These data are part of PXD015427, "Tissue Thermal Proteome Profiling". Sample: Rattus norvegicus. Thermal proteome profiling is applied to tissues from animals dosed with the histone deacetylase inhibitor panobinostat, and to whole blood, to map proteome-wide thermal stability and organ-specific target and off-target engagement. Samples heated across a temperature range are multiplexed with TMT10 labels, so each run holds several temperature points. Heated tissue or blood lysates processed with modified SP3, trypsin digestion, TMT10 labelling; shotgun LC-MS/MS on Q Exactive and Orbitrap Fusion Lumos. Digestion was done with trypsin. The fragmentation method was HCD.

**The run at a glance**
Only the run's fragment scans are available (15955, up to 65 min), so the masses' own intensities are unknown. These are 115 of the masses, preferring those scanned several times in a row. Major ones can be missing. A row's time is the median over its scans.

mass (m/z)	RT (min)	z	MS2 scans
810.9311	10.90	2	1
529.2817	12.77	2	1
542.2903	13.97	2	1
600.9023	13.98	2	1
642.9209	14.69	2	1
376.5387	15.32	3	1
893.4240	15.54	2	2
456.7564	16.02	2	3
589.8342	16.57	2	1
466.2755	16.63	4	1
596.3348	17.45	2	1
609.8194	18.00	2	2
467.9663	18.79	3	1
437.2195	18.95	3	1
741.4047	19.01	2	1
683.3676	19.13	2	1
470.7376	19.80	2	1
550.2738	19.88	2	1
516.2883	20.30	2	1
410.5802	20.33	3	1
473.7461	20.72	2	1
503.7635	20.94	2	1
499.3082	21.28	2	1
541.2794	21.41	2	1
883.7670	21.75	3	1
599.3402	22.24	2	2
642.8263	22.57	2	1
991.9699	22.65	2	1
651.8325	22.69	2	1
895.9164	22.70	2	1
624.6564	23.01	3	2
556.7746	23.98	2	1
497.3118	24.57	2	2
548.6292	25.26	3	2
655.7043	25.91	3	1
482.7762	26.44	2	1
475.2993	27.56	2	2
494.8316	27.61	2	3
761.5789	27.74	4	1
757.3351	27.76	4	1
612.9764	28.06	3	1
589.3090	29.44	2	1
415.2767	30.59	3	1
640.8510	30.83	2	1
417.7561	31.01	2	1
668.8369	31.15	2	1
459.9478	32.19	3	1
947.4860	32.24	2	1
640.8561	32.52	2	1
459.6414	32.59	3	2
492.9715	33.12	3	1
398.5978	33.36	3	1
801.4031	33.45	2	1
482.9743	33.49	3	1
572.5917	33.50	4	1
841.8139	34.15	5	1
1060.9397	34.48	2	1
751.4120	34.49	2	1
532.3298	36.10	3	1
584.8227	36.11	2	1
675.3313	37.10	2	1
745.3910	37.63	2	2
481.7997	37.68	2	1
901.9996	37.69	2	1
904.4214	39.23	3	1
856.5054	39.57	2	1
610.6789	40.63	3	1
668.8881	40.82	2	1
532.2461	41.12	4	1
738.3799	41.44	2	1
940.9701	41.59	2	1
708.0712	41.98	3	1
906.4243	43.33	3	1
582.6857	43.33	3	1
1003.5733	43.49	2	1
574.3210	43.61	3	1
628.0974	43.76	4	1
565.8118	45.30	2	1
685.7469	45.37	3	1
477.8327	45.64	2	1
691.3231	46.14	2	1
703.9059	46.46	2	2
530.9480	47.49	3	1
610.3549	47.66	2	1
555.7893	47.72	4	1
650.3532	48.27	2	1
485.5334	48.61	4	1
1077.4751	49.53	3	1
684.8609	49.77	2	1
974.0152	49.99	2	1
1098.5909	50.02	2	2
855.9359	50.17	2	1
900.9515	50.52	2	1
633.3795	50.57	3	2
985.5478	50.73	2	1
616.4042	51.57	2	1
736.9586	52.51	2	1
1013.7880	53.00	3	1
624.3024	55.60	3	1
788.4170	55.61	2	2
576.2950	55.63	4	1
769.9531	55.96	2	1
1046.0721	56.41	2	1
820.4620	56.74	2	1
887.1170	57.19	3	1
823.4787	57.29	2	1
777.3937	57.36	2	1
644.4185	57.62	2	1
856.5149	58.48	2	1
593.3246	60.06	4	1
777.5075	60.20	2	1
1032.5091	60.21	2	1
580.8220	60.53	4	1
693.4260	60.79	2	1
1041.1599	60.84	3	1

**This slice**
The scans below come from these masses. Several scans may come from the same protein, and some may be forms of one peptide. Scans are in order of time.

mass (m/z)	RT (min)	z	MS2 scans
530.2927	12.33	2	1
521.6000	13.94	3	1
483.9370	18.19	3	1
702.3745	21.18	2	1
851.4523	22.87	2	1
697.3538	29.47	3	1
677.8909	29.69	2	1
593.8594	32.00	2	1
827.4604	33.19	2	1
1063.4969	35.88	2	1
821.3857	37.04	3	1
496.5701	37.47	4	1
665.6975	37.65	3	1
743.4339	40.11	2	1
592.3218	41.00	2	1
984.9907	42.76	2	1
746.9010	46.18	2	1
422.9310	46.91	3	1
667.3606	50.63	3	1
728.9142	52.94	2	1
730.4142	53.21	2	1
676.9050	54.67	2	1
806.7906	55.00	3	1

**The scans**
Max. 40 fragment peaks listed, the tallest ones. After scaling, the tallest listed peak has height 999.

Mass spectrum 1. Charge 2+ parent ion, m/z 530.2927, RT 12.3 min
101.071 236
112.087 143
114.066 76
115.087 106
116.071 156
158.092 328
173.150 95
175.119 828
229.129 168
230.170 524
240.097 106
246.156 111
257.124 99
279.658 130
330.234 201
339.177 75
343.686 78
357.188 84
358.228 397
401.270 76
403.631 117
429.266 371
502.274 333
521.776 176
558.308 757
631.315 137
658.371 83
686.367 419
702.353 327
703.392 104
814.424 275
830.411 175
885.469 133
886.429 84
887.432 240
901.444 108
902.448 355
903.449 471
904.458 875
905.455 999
Putative peptide: [TMT6plex]-QAEQQAR
Certainty: 0.99
Not ruled out: n/a
Source protein: Transcription factor (Tfdp1, G3V8H9)
What each peak is: {"101.071": "imm Q", "112.087": "imm R-NH3", "158.092": "y1-NH3", "175.119": "y1", "229.129": "y2-NH3", "230.170": "cleaved tag", "246.156": "y2", "257.124": "internal QQ", "330.234": "a1", "357.188": "y3-NH3", "358.228": "b1", "401.270": "a2", "429.266": "b2", "502.274": "y4", "521.776": "parent-NH3(2+)", "558.308": "b3", "631.315": "y5", "658.371": "a4", "686.367": "b4", "702.353": "y6", "814.424": "b5", "885.469": "b6"}

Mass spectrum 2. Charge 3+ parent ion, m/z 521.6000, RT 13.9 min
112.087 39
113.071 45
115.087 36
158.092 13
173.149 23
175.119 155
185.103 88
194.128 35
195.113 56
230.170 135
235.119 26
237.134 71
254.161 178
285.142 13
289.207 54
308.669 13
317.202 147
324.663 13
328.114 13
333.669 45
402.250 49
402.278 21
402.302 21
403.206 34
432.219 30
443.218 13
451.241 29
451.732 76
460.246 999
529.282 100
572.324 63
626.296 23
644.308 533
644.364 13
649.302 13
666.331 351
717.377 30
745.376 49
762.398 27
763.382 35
Putative peptide: [TMT6plex]-SPDDPRPHGAER
Certainty: 0.99
Not ruled out: n/a
Source protein: Similar to Protein C20orf29 (Predicted) (RGD1561852_predicted, A6HQD2)
What each peak is: {"112.087": "imm R-NH3", "158.092": "y1-NH3", "175.119": "y1", "230.170": "cleaved tag", "235.119": "internal PH", "254.161": "internal PR", "285.142": "y5(2+)", "289.207": "a1", "317.202": "b1", "324.663": "y6-H2O(2+)", "328.114": "internal PDD", "333.669": "y6(2+)", "403.206": "y7-NH3(2+)", "432.219": "y4", "451.241": "y8-H2O(2+)", "451.732": "y8-NH3(2+)", "460.246": "y8(2+)", "529.282": "b3", "626.296": "b4-H2O", "644.308": "b4", "649.302": "y6-NH3", "666.331": "y6"}

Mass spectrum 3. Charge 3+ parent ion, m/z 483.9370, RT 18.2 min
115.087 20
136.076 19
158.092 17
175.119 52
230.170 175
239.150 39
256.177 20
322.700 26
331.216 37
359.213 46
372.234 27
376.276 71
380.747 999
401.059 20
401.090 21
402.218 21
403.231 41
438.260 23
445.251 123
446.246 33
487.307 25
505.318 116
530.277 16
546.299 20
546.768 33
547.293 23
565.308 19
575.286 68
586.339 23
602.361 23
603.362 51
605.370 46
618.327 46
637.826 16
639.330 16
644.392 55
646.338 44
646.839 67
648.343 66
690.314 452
Putative peptide: [TMT6plex]-ESEDVREK[TMT6plex]
Certainty: 0.99
Not ruled out: n/a
Source protein: A-kinase anchor protein 12 (Akap12, Q5QD51)
What each peak is: {"230.170": "cleaved tag", "256.177": "internal VR", "322.700": "y3-NH3(2+)", "331.216": "y3(2+)", "359.213": "b1", "372.234": "y4-NH3(2+)", "376.276": "y1", "380.747": "y4(2+)", "438.260": "y5(2+)", "446.246": "b2", "487.307": "y2-H2O", "505.318": "y2", "546.299": "y7(2+)", "547.293": "a3", "575.286": "b3", "644.392": "y3-NH3", "690.314": "b4"}

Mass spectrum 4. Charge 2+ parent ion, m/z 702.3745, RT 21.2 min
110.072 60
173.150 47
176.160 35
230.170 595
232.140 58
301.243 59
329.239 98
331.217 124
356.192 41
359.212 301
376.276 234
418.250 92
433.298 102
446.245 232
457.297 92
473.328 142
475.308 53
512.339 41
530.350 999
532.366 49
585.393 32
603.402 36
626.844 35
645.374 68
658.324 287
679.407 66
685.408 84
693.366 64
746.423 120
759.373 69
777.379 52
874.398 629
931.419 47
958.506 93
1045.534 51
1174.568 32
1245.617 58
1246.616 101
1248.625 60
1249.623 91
Putative peptide: [TMT6plex]-ESPDTN[Deamidated]GPK[TMT6plex]
Certainty: 0.99
Not ruled out: n/a
Source protein: A-kinase anchor protein 12 (Akap12, Q5QD51)
What each peak is: {"230.170": "cleaved tag", "331.217": "a1", "359.212": "b1", "376.276": "y1", "418.250": "a2", "446.245": "b2", "473.328": "y2", "512.339": "y3-H2O", "530.350": "y3", "645.374": "y4", "658.324": "b4", "693.366": "parent-H2O(2+)", "746.423": "y5", "759.373": "b5", "874.398": "b6", "931.419": "b7", "958.506": "y7", "1045.534": "y8"}

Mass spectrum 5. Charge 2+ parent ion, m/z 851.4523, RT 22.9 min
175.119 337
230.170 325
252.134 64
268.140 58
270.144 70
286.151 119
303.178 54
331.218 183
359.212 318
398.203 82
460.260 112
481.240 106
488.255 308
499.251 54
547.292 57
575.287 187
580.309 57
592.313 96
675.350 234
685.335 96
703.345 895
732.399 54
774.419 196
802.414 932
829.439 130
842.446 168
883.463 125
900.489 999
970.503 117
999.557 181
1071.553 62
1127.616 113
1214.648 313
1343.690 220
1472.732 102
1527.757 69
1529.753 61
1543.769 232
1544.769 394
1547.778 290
Putative peptide: [TMT6plex]-EESQVPATQTVQR
Certainty: 0.99
Not ruled out: n/a
Source protein: A-kinase anchor protein 12 (Akap12, Q5QD51)
What each peak is: {"175.119": "y1", "230.170": "cleaved tag", "252.134": "internal PAT-H2O", "270.144": "internal PAT", "286.151": "y2-NH3", "303.178": "y2", "331.218": "a1", "359.212": "b1", "398.203": "internal PATQ", "460.260": "a2", "488.255": "b2", "499.251": "internal PATQT", "547.292": "a3", "575.287": "b3", "675.350": "a4", "685.335": "b4-H2O", "703.345": "b4", "732.399": "y6", "774.419": "a5", "802.414": "b5", "842.446": "parent-H2O(2+)", "883.463": "y8-NH3", "900.489": "y8", "970.503": "b7", "999.557": "y9", "1071.553": "b8", "1127.616": "y10", "1214.648": "y11", "1343.690": "y12"}

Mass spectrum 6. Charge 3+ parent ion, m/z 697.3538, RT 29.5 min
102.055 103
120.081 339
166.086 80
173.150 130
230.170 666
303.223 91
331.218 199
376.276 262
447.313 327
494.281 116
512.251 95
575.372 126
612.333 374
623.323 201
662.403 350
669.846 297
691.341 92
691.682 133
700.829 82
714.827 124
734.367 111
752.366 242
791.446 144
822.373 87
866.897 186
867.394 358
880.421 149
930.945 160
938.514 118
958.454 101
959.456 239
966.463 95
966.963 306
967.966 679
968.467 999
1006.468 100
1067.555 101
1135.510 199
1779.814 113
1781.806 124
Putative peptide: [TMT6plex]-TYEEDREFESQAK[TMT6plex]
Certainty: 0.99
Not ruled out: n/a
Source protein: Heterogeneous nuclear ribonucleoprotein L-like (Hnrnpll, A0ABK0M262)
What each peak is: {"102.055": "imm E", "120.081": "imm F", "230.170": "cleaved tag", "303.223": "a1", "331.218": "b1", "376.276": "y1", "447.313": "y2", "494.281": "b2", "512.251": "b6(2+)", "575.372": "y3", "612.333": "y8(2+)", "623.323": "b3", "662.403": "y4", "669.846": "y9(2+)", "691.682": "parent-NH3(3+)", "714.827": "b9(2+)", "734.367": "y10(2+)", "752.366": "b4", "791.446": "y5", "822.373": "b11(2+)", "867.394": "b5", "880.421": "y12(2+)", "938.514": "y6", "1006.468": "b6-NH3", "1067.555": "y7", "1135.510": "b7-NH3"}

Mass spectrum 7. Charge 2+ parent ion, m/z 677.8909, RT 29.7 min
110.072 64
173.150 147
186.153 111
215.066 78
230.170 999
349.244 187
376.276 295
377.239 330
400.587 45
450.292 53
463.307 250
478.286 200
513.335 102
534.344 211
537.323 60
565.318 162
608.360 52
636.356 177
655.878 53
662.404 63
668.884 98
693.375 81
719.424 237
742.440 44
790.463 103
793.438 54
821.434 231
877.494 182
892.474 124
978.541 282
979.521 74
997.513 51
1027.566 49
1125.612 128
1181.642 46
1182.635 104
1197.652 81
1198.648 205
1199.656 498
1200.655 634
Putative peptide: [TMT6plex]-FTSAGQASK[TMT6plex]
Certainty: 0.99
Not ruled out: n/a
Source protein: Heterogeneous nuclear ribonucleoprotein L-like (Hnrnpll, A0ABK0M262)
What each peak is: {"230.170": "cleaved tag", "349.244": "a1", "376.276": "y1", "377.239": "b1", "450.292": "a2", "463.307": "y2", "478.286": "b2", "534.344": "y3", "537.323": "a3", "565.318": "b3", "608.360": "a4", "636.356": "b4", "662.404": "y4", "668.884": "parent-H2O(2+)", "693.375": "b5", "719.424": "y5", "790.463": "y6", "793.438": "a6", "821.434": "b6", "877.494": "y7", "892.474": "b7", "978.541": "y8"}

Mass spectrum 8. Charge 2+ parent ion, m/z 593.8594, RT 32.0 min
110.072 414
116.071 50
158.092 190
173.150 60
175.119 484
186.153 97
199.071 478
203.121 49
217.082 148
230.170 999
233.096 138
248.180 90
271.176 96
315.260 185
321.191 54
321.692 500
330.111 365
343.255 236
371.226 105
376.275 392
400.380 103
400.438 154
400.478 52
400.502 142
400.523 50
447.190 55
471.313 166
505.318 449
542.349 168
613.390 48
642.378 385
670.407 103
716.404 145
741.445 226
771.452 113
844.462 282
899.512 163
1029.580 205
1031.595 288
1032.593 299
Putative peptide: [TMT6plex]-LQAAGTQLR
Certainty: 0.99
Not ruled out: n/a
Source protein: Laminin subunit alpha-5 (Lama5, F1MAN8)
What each peak is: {"158.092": "y1-NH3", "175.119": "y1", "230.170": "cleaved tag", "271.176": "y2-NH3", "315.260": "a1", "343.255": "b1", "471.313": "b2", "542.349": "b3", "613.390": "b4", "670.407": "b5", "716.404": "y7", "771.452": "b6", "844.462": "y8", "899.512": "b7"}

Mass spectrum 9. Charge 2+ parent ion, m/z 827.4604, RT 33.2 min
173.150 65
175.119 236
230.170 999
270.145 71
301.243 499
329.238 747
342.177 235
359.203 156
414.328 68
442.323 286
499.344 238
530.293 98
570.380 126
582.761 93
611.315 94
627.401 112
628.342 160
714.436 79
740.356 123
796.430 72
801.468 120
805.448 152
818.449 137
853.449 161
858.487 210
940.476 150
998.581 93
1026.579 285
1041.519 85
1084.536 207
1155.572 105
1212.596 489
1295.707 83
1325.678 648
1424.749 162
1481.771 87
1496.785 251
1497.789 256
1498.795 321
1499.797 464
Putative peptide: [TMT6plex]-VLGAGSSGPAPATPSR
Certainty: 0.99
Not ruled out: n/a
Source protein: Echinoderm microtubule-associated protein-like 3 (Eml3, D4A4R1)
What each peak is: {"175.119": "y1", "230.170": "cleaved tag", "270.145": "internal PAT", "301.243": "a1", "329.238": "b1", "342.177": "y3-NH3", "359.203": "y3", "414.328": "a2", "442.323": "b2", "499.344": "b3", "570.380": "b4", "611.315": "y6-NH3", "627.401": "b5", "628.342": "y6", "714.436": "b6", "796.430": "y8", "801.468": "b7", "818.449": "parent-H2O(2+)", "853.449": "y9", "858.487": "b8", "940.476": "y10", "998.581": "a10", "1026.579": "b10", "1084.536": "y12", "1155.572": "y13", "1212.596": "y14", "1295.707": "b13", "1325.678": "y15"}

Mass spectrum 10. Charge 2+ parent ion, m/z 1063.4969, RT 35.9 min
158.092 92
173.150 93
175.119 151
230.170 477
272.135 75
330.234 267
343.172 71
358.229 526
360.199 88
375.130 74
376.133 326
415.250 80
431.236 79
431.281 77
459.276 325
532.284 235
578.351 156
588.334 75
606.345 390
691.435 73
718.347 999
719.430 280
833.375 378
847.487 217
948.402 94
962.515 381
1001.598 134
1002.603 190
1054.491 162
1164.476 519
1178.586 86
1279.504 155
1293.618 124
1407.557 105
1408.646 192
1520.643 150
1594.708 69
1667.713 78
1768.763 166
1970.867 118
Putative peptide: [TMT6plex]-QTFLQDSEDDGETAAGGR
Certainty: 0.99
Not ruled out: n/a
Source protein: Protein IMPACT (Impact, Q5GFD9)
What each peak is: {"158.092": "y1-NH3", "175.119": "y1", "230.170": "cleaved tag", "272.135": "y3-NH3", "330.234": "a1", "343.172": "y4-NH3", "358.229": "b1", "360.199": "y4", "431.236": "y5", "431.281": "a2", "459.276": "b2", "532.284": "y6", "578.351": "a3", "588.334": "b3-H2O", "606.345": "b3", "691.435": "a4", "718.347": "y8", "719.430": "b4", "833.375": "y9", "847.487": "b5", "948.402": "y10", "962.515": "b6", "1054.491": "parent-H2O(2+)", "1164.476": "y12", "1178.586": "b8", "1279.504": "y13", "1293.618": "b9", "1407.557": "y14", "1408.646": "b10", "1520.643": "y15", "1594.708": "b12", "1667.713": "y16", "1768.763": "y17"}

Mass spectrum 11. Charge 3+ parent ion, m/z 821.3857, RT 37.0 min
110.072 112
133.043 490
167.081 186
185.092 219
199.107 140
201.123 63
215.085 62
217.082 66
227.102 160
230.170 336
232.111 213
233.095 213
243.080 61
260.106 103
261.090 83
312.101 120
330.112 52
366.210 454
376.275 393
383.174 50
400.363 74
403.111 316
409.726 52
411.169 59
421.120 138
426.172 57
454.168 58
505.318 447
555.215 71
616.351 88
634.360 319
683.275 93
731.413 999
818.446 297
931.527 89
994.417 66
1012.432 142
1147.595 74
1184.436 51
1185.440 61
Putative peptide: EMC[Carbamidomethyl]VSGGDHTQLTDLSPEEK[TMT6plex]
Certainty: 0.90
Not ruled out: n/a
Source protein: A-kinase anchor protein 12 (Akap12, Q5QD51)
What each peak is: {"110.072": "imm H", "133.043": "imm C(cam)", "167.081": "internal SP-H2O", "185.092": "internal SP", "199.107": "internal PE-CO", "201.123": "internal LS", "217.082": "internal TD", "227.102": "internal PE", "230.170": "cleaved tag", "232.111": "internal C[Carbamidomethyl]V-CO", "233.095": "a2", "243.080": "b2-H2O", "260.106": "internal C[Carbamidomethyl]V", "261.090": "b2", "366.210": "y4(2+)", "376.275": "y1", "403.111": "b3-H2O", "409.726": "y5(2+)", "421.120": "b3", "505.318": "y2", "616.351": "y3-H2O", "634.360": "y3", "731.413": "y4", "818.446": "y5", "931.527": "y6", "1147.595": "y8", "1184.436": "b11-H2O", "1185.440": "b11-H2O 13C"}

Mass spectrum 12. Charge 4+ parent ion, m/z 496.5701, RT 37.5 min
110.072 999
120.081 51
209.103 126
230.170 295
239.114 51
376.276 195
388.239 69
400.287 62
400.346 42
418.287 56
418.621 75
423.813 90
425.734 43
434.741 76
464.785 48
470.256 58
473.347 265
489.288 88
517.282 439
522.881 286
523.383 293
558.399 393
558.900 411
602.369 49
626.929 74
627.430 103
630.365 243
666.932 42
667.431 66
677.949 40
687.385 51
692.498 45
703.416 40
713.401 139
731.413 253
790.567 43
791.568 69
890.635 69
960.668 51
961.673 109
Putative peptide: [TMT6plex]-GTEITHAVVIK[TMT6plex]K[TMT6plex]
Certainty: 0.99
Not ruled out: n/a
Source protein: Eukaryotic translation initiation factor 3 subunit C (Eif3c, B5DFC8)
What each peak is: {"110.072": "imm H", "209.103": "internal HA", "230.170": "cleaved tag", "239.114": "internal TH", "376.276": "y1", "388.239": "b2", "418.287": "y7(3+)", "418.621": "y7(3+) 13C", "423.813": "y3(2+)", "425.734": "b6-H2O(2+)", "434.741": "b6(2+)", "470.256": "b7(2+)", "473.347": "y4(2+)", "489.288": "a3", "517.282": "b3", "522.881": "y5(2+)", "523.383": "y5(2+) 13C", "558.399": "y6(2+)", "558.900": "y6(2+) 13C", "602.369": "a4", "626.929": "y7(2+)", "627.430": "y7(2+) 13C", "630.365": "b4", "703.416": "a5", "713.401": "b5-H2O", "731.413": "b5"}

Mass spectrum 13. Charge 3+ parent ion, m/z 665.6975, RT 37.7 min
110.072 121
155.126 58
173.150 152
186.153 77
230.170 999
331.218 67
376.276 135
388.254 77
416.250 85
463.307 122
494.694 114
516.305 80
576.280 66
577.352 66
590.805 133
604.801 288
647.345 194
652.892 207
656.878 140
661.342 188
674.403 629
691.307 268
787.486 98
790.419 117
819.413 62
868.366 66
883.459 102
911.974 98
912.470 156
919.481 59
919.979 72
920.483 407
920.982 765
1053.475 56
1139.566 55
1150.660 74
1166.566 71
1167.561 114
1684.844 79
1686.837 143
Putative peptide: [TMT6plex]-WC[Carbamidomethyl]DC[Carbamidomethyl]K[TMT6plex]LPNSK[TMT6plex]
Certainty: 0.99
Not ruled out: n/a
Source protein: TAR DNA-binding protein 43 (Tardbp, A0A8I6GLU8)
What each peak is: {"230.170": "cleaved tag", "376.276": "y1", "388.254": "a1", "416.250": "b1", "463.307": "y2", "576.280": "b2", "577.352": "y3", "604.801": "b5(2+)", "652.892": "y7(2+)", "661.342": "b6(2+)", "674.403": "y4", "691.307": "b3", "787.486": "y5", "790.419": "y9(2+)"}

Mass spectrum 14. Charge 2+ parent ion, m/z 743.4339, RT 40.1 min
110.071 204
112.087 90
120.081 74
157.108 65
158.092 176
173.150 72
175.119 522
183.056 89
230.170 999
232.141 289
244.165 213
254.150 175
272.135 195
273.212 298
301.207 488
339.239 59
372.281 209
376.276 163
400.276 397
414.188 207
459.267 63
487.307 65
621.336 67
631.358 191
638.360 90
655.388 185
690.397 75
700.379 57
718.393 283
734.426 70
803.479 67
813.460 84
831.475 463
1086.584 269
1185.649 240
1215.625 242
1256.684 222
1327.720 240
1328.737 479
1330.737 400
Putative peptide: [TMT6plex]-AVSGSSLPVGINR
Certainty: 0.99
Not ruled out: n/a
Source protein: CRK SH3-binding GNRP (Rapgef1, F1M8L9)
What each peak is: {"112.087": "imm R-NH3", "157.108": "y1-H2O", "158.092": "y1-NH3", "175.119": "y1", "230.170": "cleaved tag", "254.150": "internal PVG", "272.135": "y2-NH3", "273.212": "a1", "301.207": "b1", "372.281": "a2", "400.276": "b2", "459.267": "y4", "487.307": "b3", "631.358": "b5", "638.360": "y6-NH3", "655.388": "y6", "690.397": "a6", "700.379": "b6-H2O", "718.393": "b6", "734.426": "parent-H2O(2+)", "803.479": "a7", "813.460": "b7-H2O", "831.475": "b7", "1086.584": "y11", "1185.649": "y12"}

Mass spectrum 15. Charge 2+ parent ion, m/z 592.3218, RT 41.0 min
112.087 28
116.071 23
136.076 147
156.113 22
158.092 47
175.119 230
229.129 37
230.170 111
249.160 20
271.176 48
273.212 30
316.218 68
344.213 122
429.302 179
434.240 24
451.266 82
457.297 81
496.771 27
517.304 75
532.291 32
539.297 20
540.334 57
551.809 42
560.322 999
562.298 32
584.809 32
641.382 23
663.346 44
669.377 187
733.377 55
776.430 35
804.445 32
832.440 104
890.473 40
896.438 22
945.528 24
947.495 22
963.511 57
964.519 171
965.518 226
Putative peptide: [TMT6plex]-NIM[Oxidation]EYLR
Certainty: 0.99
Not ruled out: n/a
Source protein: Fibrinogen alpha chain (Fga, P06399)
What each peak is: {"112.087": "imm R-NH3", "136.076": "imm Y", "158.092": "y1-NH3", "175.119": "y1", "230.170": "cleaved tag", "271.176": "y2-NH3", "316.218": "a1", "344.213": "b1", "429.302": "a2", "434.240": "y3-NH3", "451.266": "y3", "457.297": "b2", "540.334": "b3-CH4SO", "560.322": "parent-CH4SO(2+)", "562.298": "y4-H2O", "663.346": "y5-CH4SO", "669.377": "b4-CH4SO", "733.377": "b4", "776.430": "y6-CH4SO", "832.440": "b5-CH4SO", "896.438": "b5", "945.528": "b6-CH4SO"}

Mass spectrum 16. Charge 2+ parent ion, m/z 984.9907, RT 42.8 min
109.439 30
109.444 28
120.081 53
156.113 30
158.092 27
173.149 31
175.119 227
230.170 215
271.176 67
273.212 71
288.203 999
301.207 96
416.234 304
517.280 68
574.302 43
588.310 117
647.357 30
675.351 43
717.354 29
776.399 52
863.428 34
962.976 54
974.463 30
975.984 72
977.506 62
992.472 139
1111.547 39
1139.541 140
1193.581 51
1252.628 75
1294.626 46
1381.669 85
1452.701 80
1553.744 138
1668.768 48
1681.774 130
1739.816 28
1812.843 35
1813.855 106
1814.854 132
Putative peptide: [TMT6plex]-ADTGTTSEFIEAGGDIR
Certainty: 0.99
Not ruled out: n/a
Source protein: Fibrinogen alpha chain (Fga, P06399)
What each peak is: {"120.081": "imm F", "158.092": "y1-NH3", "175.119": "y1", "230.170": "cleaved tag", "271.176": "y2-NH3", "273.212": "a1", "288.203": "y2", "301.207": "b1", "416.234": "b2", "517.280": "b3", "574.302": "b4", "588.310": "y6", "647.357": "a5", "675.351": "b5", "717.354": "y7", "776.399": "b6", "863.428": "b7", "974.463": "b8-H2O", "975.984": "parent-H2O(2+)", "977.506": "y9", "992.472": "b8", "1111.547": "a9", "1139.541": "b9", "1193.581": "y11", "1252.628": "b10", "1294.626": "y12", "1381.669": "b11", "1452.701": "b12", "1553.744": "y15", "1668.768": "y16", "1681.774": "b15"}

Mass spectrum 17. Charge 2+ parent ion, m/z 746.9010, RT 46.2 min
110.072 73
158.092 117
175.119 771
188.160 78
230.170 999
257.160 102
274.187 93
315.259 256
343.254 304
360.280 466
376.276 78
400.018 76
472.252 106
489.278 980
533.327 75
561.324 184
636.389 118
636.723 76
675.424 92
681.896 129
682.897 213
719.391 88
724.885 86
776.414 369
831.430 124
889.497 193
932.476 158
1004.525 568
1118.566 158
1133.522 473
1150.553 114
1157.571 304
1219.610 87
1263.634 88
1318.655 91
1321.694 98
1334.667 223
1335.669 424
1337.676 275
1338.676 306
Putative peptide: [TMT6plex]-LW[Dioxidation]TGGLDNTVR
Certainty: 0.90
Not ruled out: n/a
Source protein: Transducin-like enhancer protein 3 (Tle3, Q9JIT3) (or a close relative)
What each peak is: {"158.092": "y1-NH3", "175.119": "y1", "230.170": "cleaved tag", "257.160": "y2-NH3", "274.187": "y2", "315.259": "a1", "343.254": "b1", "472.252": "y4-NH3", "489.278": "y4", "533.327": "a2", "561.324": "b2", "719.391": "b4", "776.414": "b5", "831.430": "y8", "889.497": "b6", "932.476": "y9", "1004.525": "b7", "1118.566": "b8", "1133.522": "y10-NH3", "1150.553": "y10", "1219.610": "b9"}

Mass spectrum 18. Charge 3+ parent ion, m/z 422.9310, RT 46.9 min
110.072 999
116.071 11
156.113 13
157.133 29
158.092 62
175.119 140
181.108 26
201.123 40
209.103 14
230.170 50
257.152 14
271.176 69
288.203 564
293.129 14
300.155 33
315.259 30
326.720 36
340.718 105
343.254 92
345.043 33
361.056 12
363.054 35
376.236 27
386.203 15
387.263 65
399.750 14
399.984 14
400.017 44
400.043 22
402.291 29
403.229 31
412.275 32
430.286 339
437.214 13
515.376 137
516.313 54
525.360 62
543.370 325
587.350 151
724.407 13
Putative peptide: [TMT6plex]-ISLHAIDLR
Certainty: 0.99
Not ruled out: n/a
Source protein: Telomerase protein component 1 (Tep1, O08653)
What each peak is: {"110.072": "imm H", "158.092": "y1-NH3", "175.119": "y1", "181.108": "internal HA-CO", "201.123": "internal SL", "209.103": "internal HA", "230.170": "cleaved tag", "271.176": "y2-NH3", "288.203": "y2", "300.155": "internal AID", "315.259": "a1", "340.718": "b4(2+)", "343.254": "b1", "376.236": "b5(2+)", "386.203": "y3-NH3", "402.291": "a2", "403.229": "y3", "412.275": "b2-H2O", "430.286": "b2", "437.214": "internal HAID", "515.376": "a3", "516.313": "y4", "525.360": "b3-H2O", "543.370": "b3", "587.350": "y5", "724.407": "y6"}

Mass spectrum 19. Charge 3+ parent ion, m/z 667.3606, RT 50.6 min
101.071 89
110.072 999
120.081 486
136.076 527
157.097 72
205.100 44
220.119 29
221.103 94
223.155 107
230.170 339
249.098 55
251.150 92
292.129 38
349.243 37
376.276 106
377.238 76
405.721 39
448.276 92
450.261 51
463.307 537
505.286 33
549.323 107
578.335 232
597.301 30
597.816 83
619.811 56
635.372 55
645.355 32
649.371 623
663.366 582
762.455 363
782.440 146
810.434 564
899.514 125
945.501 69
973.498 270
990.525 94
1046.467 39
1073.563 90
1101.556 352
Putative peptide: [TMT6plex]-FATNFYQHLADSK[TMT6plex]
Certainty: 0.99
Not ruled out: n/a
Source protein: Antithrombin-III (rCG_45963, A6ID68)
What each peak is: {"101.071": "imm Q", "110.072": "imm H", "120.081": "imm F", "136.076": "imm Y", "223.155": "y2-H2O(2+)", "230.170": "cleaved tag", "251.150": "internal HL", "292.129": "internal YQ", "349.243": "a1", "376.276": "y1", "377.238": "b1", "448.276": "b2", "450.261": "y6(2+)", "463.307": "y2", "505.286": "y7-H2O(2+)", "549.323": "b3", "578.335": "y3", "619.811": "b8(2+)", "635.372": "a4", "645.355": "b4-H2O", "649.371": "y4", "663.366": "b4", "762.455": "y5", "782.440": "a5", "810.434": "b5", "899.514": "y6", "945.501": "a6", "973.498": "b6", "1073.563": "a7", "1101.556": "b7"}

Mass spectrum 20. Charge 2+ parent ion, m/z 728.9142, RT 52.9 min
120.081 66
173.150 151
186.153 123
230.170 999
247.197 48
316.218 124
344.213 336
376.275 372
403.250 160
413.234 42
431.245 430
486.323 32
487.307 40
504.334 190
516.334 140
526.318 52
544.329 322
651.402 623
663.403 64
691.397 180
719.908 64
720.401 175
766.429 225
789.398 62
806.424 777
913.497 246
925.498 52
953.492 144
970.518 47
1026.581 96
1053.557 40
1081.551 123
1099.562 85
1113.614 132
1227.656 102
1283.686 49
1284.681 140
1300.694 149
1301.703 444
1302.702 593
Putative peptide: [TMT6plex]-NSLFDFQK[TMT6plex]
Certainty: 0.99
Not ruled out: n/a
Source protein: Fibrinogen alpha chain (Fga, P06399)
What each peak is: {"120.081": "imm F", "230.170": "cleaved tag", "316.218": "a1", "344.213": "b1", "376.275": "y1", "403.250": "a2", "413.234": "b2-H2O", "431.245": "b2", "486.323": "y2-H2O", "487.307": "y2-NH3", "504.334": "y2", "516.334": "a3", "526.318": "b3-H2O", "544.329": "b3", "651.402": "y3", "663.403": "a4", "691.397": "b4", "719.908": "parent-H2O(2+)", "720.401": "parent-NH3(2+)", "766.429": "y4", "789.398": "b5-NH3", "806.424": "b5", "913.497": "y5", "925.498": "a6", "953.492": "b6", "1026.581": "y6", "1053.557": "a7", "1081.551": "b7", "1113.614": "y7"}

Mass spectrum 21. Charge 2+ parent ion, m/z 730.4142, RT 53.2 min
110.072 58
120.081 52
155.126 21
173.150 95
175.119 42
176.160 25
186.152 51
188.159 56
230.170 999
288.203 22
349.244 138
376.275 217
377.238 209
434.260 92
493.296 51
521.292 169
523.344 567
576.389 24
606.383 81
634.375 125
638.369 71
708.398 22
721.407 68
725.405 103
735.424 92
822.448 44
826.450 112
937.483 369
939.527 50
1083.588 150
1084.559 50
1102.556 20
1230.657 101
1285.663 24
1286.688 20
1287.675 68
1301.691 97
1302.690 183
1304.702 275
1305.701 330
Putative peptide: [TMT6plex]-FGSLTSN[Deamidated]FK[TMT6plex]
Certainty: 0.99
Not ruled out: n/a
Source protein: Fibrinogen alpha chain (Fga, P06399)
What each peak is: {"120.081": "imm F", "230.170": "cleaved tag", "349.244": "a1", "376.275": "y1", "377.238": "b1", "434.260": "b2", "493.296": "a3", "521.292": "b3", "523.344": "y2", "606.383": "a4", "634.375": "b4", "638.369": "y3", "721.407": "parent-H2O(2+)", "725.405": "y4", "735.424": "b5", "822.448": "b6", "826.450": "y5", "937.483": "b7", "939.527": "y6", "1083.588": "y8", "1084.559": "b8"}

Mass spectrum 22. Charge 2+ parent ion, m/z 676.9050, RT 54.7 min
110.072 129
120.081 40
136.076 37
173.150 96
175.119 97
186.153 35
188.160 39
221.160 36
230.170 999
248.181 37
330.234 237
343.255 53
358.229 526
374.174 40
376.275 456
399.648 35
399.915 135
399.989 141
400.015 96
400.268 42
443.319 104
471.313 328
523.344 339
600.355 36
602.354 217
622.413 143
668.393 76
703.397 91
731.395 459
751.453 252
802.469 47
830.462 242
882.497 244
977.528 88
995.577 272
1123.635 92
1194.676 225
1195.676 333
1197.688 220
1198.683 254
Putative peptide: [TMT6plex]-QLMEVFK[TMT6plex]
Certainty: 0.99
Not ruled out: n/a
Source protein: Antithrombin-III (rCG_45963, A6ID68)
What each peak is: {"120.081": "imm F", "230.170": "cleaved tag", "330.234": "a1", "358.229": "b1", "374.174": "internal LME", "376.275": "y1", "443.319": "a2", "471.313": "b2", "523.344": "y2", "602.354": "b3", "622.413": "y3", "668.393": "parent-NH3(2+)", "703.397": "a4", "731.395": "b4", "751.453": "y4", "802.469": "a5", "830.462": "b5", "882.497": "y5", "977.528": "b6", "995.577": "y6"}

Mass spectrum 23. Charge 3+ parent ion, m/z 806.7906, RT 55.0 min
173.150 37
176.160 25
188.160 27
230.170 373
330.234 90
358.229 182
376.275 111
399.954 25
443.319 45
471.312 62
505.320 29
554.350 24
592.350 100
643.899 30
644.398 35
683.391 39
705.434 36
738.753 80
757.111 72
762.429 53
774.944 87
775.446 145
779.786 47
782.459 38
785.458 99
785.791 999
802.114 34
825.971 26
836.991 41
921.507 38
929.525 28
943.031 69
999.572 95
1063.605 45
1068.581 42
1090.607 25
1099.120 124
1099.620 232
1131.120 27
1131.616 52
Relative to scan 22, the neutral mass is about 1065.55 Da heavier. The peaks in common include scan 22's b1, b2 and y1.
Putative peptide: [TMT6plex]-QLM[Oxidation]EVFK[TMT6plex]FDTISEK[TMT6plex]
Certainty: 0.99
Not ruled out: n/a
Source protein: Antithrombin-III (rCG_45963, A6ID68)
What each peak is: {"230.170": "cleaved tag", "330.234": "a1", "358.229": "b1", "376.275": "y1", "443.319": "a2", "471.312": "b2", "505.320": "y2", "554.350": "b3-CH4SO", "592.350": "y3", "683.391": "b4-CH4SO", "705.434": "y4", "782.459": "b5-CH4SO", "785.458": "parent-CH4SO(3+)", "921.507": "y6", "929.525": "b6-CH4SO", "1068.581": "y7"}

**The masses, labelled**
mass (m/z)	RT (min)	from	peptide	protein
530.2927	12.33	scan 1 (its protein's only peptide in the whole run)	[TMT6plex]-QAEQQAR	Tfdp1 (rests on one peptide)
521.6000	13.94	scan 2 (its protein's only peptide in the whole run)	[TMT6plex]-SPDDPRPHGAER	Similar to Protein C20orf29 (Predicted) (A6HQD2) (rests on one peptide)
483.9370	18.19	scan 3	[TMT6plex]-ESEDVREK[TMT6plex]	Akap12
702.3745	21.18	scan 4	[TMT6plex]-ESPDTN[Deamidated]GPK[TMT6plex]	Akap12
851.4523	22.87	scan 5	[TMT6plex]-EESQVPATQTVQR	Akap12
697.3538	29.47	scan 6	[TMT6plex]-TYEEDREFESQAK[TMT6plex]	Hnrnpll
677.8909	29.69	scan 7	[TMT6plex]-FTSAGQASK[TMT6plex]	Hnrnpll
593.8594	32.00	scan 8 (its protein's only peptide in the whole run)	[TMT6plex]-LQAAGTQLR	Lama5 (rests on one peptide)
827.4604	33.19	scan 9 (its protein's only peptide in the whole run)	[TMT6plex]-VLGAGSSGPAPATPSR	Eml3 (rests on one peptide)
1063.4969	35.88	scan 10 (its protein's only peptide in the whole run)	[TMT6plex]-QTFLQDSEDDGETAAGGR	Impact (rests on one peptide)
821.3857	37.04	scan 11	EMC[Carbamidomethyl]VSGGDHTQLTDLSPEEK[TMT6plex]	Akap12
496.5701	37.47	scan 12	[TMT6plex]-GTEITHAVVIK[TMT6plex]K[TMT6plex]	Eif3c
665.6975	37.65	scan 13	[TMT6plex]-WC[Carbamidomethyl]DC[Carbamidomethyl]K[TMT6plex]LPNSK[TMT6plex]	Tardbp
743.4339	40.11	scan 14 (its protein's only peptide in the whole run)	[TMT6plex]-AVSGSSLPVGINR	Rapgef1 (rests on one peptide)
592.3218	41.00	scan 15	[TMT6plex]-NIM[Oxidation]EYLR	Fga
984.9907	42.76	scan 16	[TMT6plex]-ADTGTTSEFIEAGGDIR	Fga
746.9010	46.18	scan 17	[TMT6plex]-LW[Dioxidation]TGGLDNTVR	Tle3 (or a close relative)
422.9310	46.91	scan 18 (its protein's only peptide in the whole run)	[TMT6plex]-ISLHAIDLR	Tep1 (rests on one peptide)
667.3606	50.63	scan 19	[TMT6plex]-FATNFYQHLADSK[TMT6plex]	Antithrombin-III (A6ID68)
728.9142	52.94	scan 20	[TMT6plex]-NSLFDFQK[TMT6plex]	Fga
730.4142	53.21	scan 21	[TMT6plex]-FGSLTSN[Deamidated]FK[TMT6plex]	Fga
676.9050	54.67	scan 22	[TMT6plex]-QLMEVFK[TMT6plex]	Antithrombin-III (A6ID68)
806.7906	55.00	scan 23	[TMT6plex]-QLM[Oxidation]EVFK[TMT6plex]FDTISEK[TMT6plex]	Antithrombin-III (A6ID68)

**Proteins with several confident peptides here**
- Scans 3, 4, 5 and 11: 4 peptides of A-kinase anchor protein 12 (Akap12, Q5QD51). These scans cover residues 93-100, 454-473, 1031-1043 and 1636-1644 of its 1687 residues.
- Scans 6 and 7: 2 peptides of Heterogeneous nuclear ribonucleoprotein L-like (Hnrnpll, A0ABK0M262). These scans cover residues 12-24 and 487-495 of its 591 residues.
- Scans 15, 16, 20 and 21: 4 peptides of Fibrinogen alpha chain (Fga, P06399). These scans cover residues 20-36, 91-98, 109-115 and 468-476 of its 782 residues.
- Scans 19, 22 and 23: 3 peptides of Antithrombin-III (rCG_45963, A6ID68). These scans cover residues 59-71 and 102-115 of its 433 residues.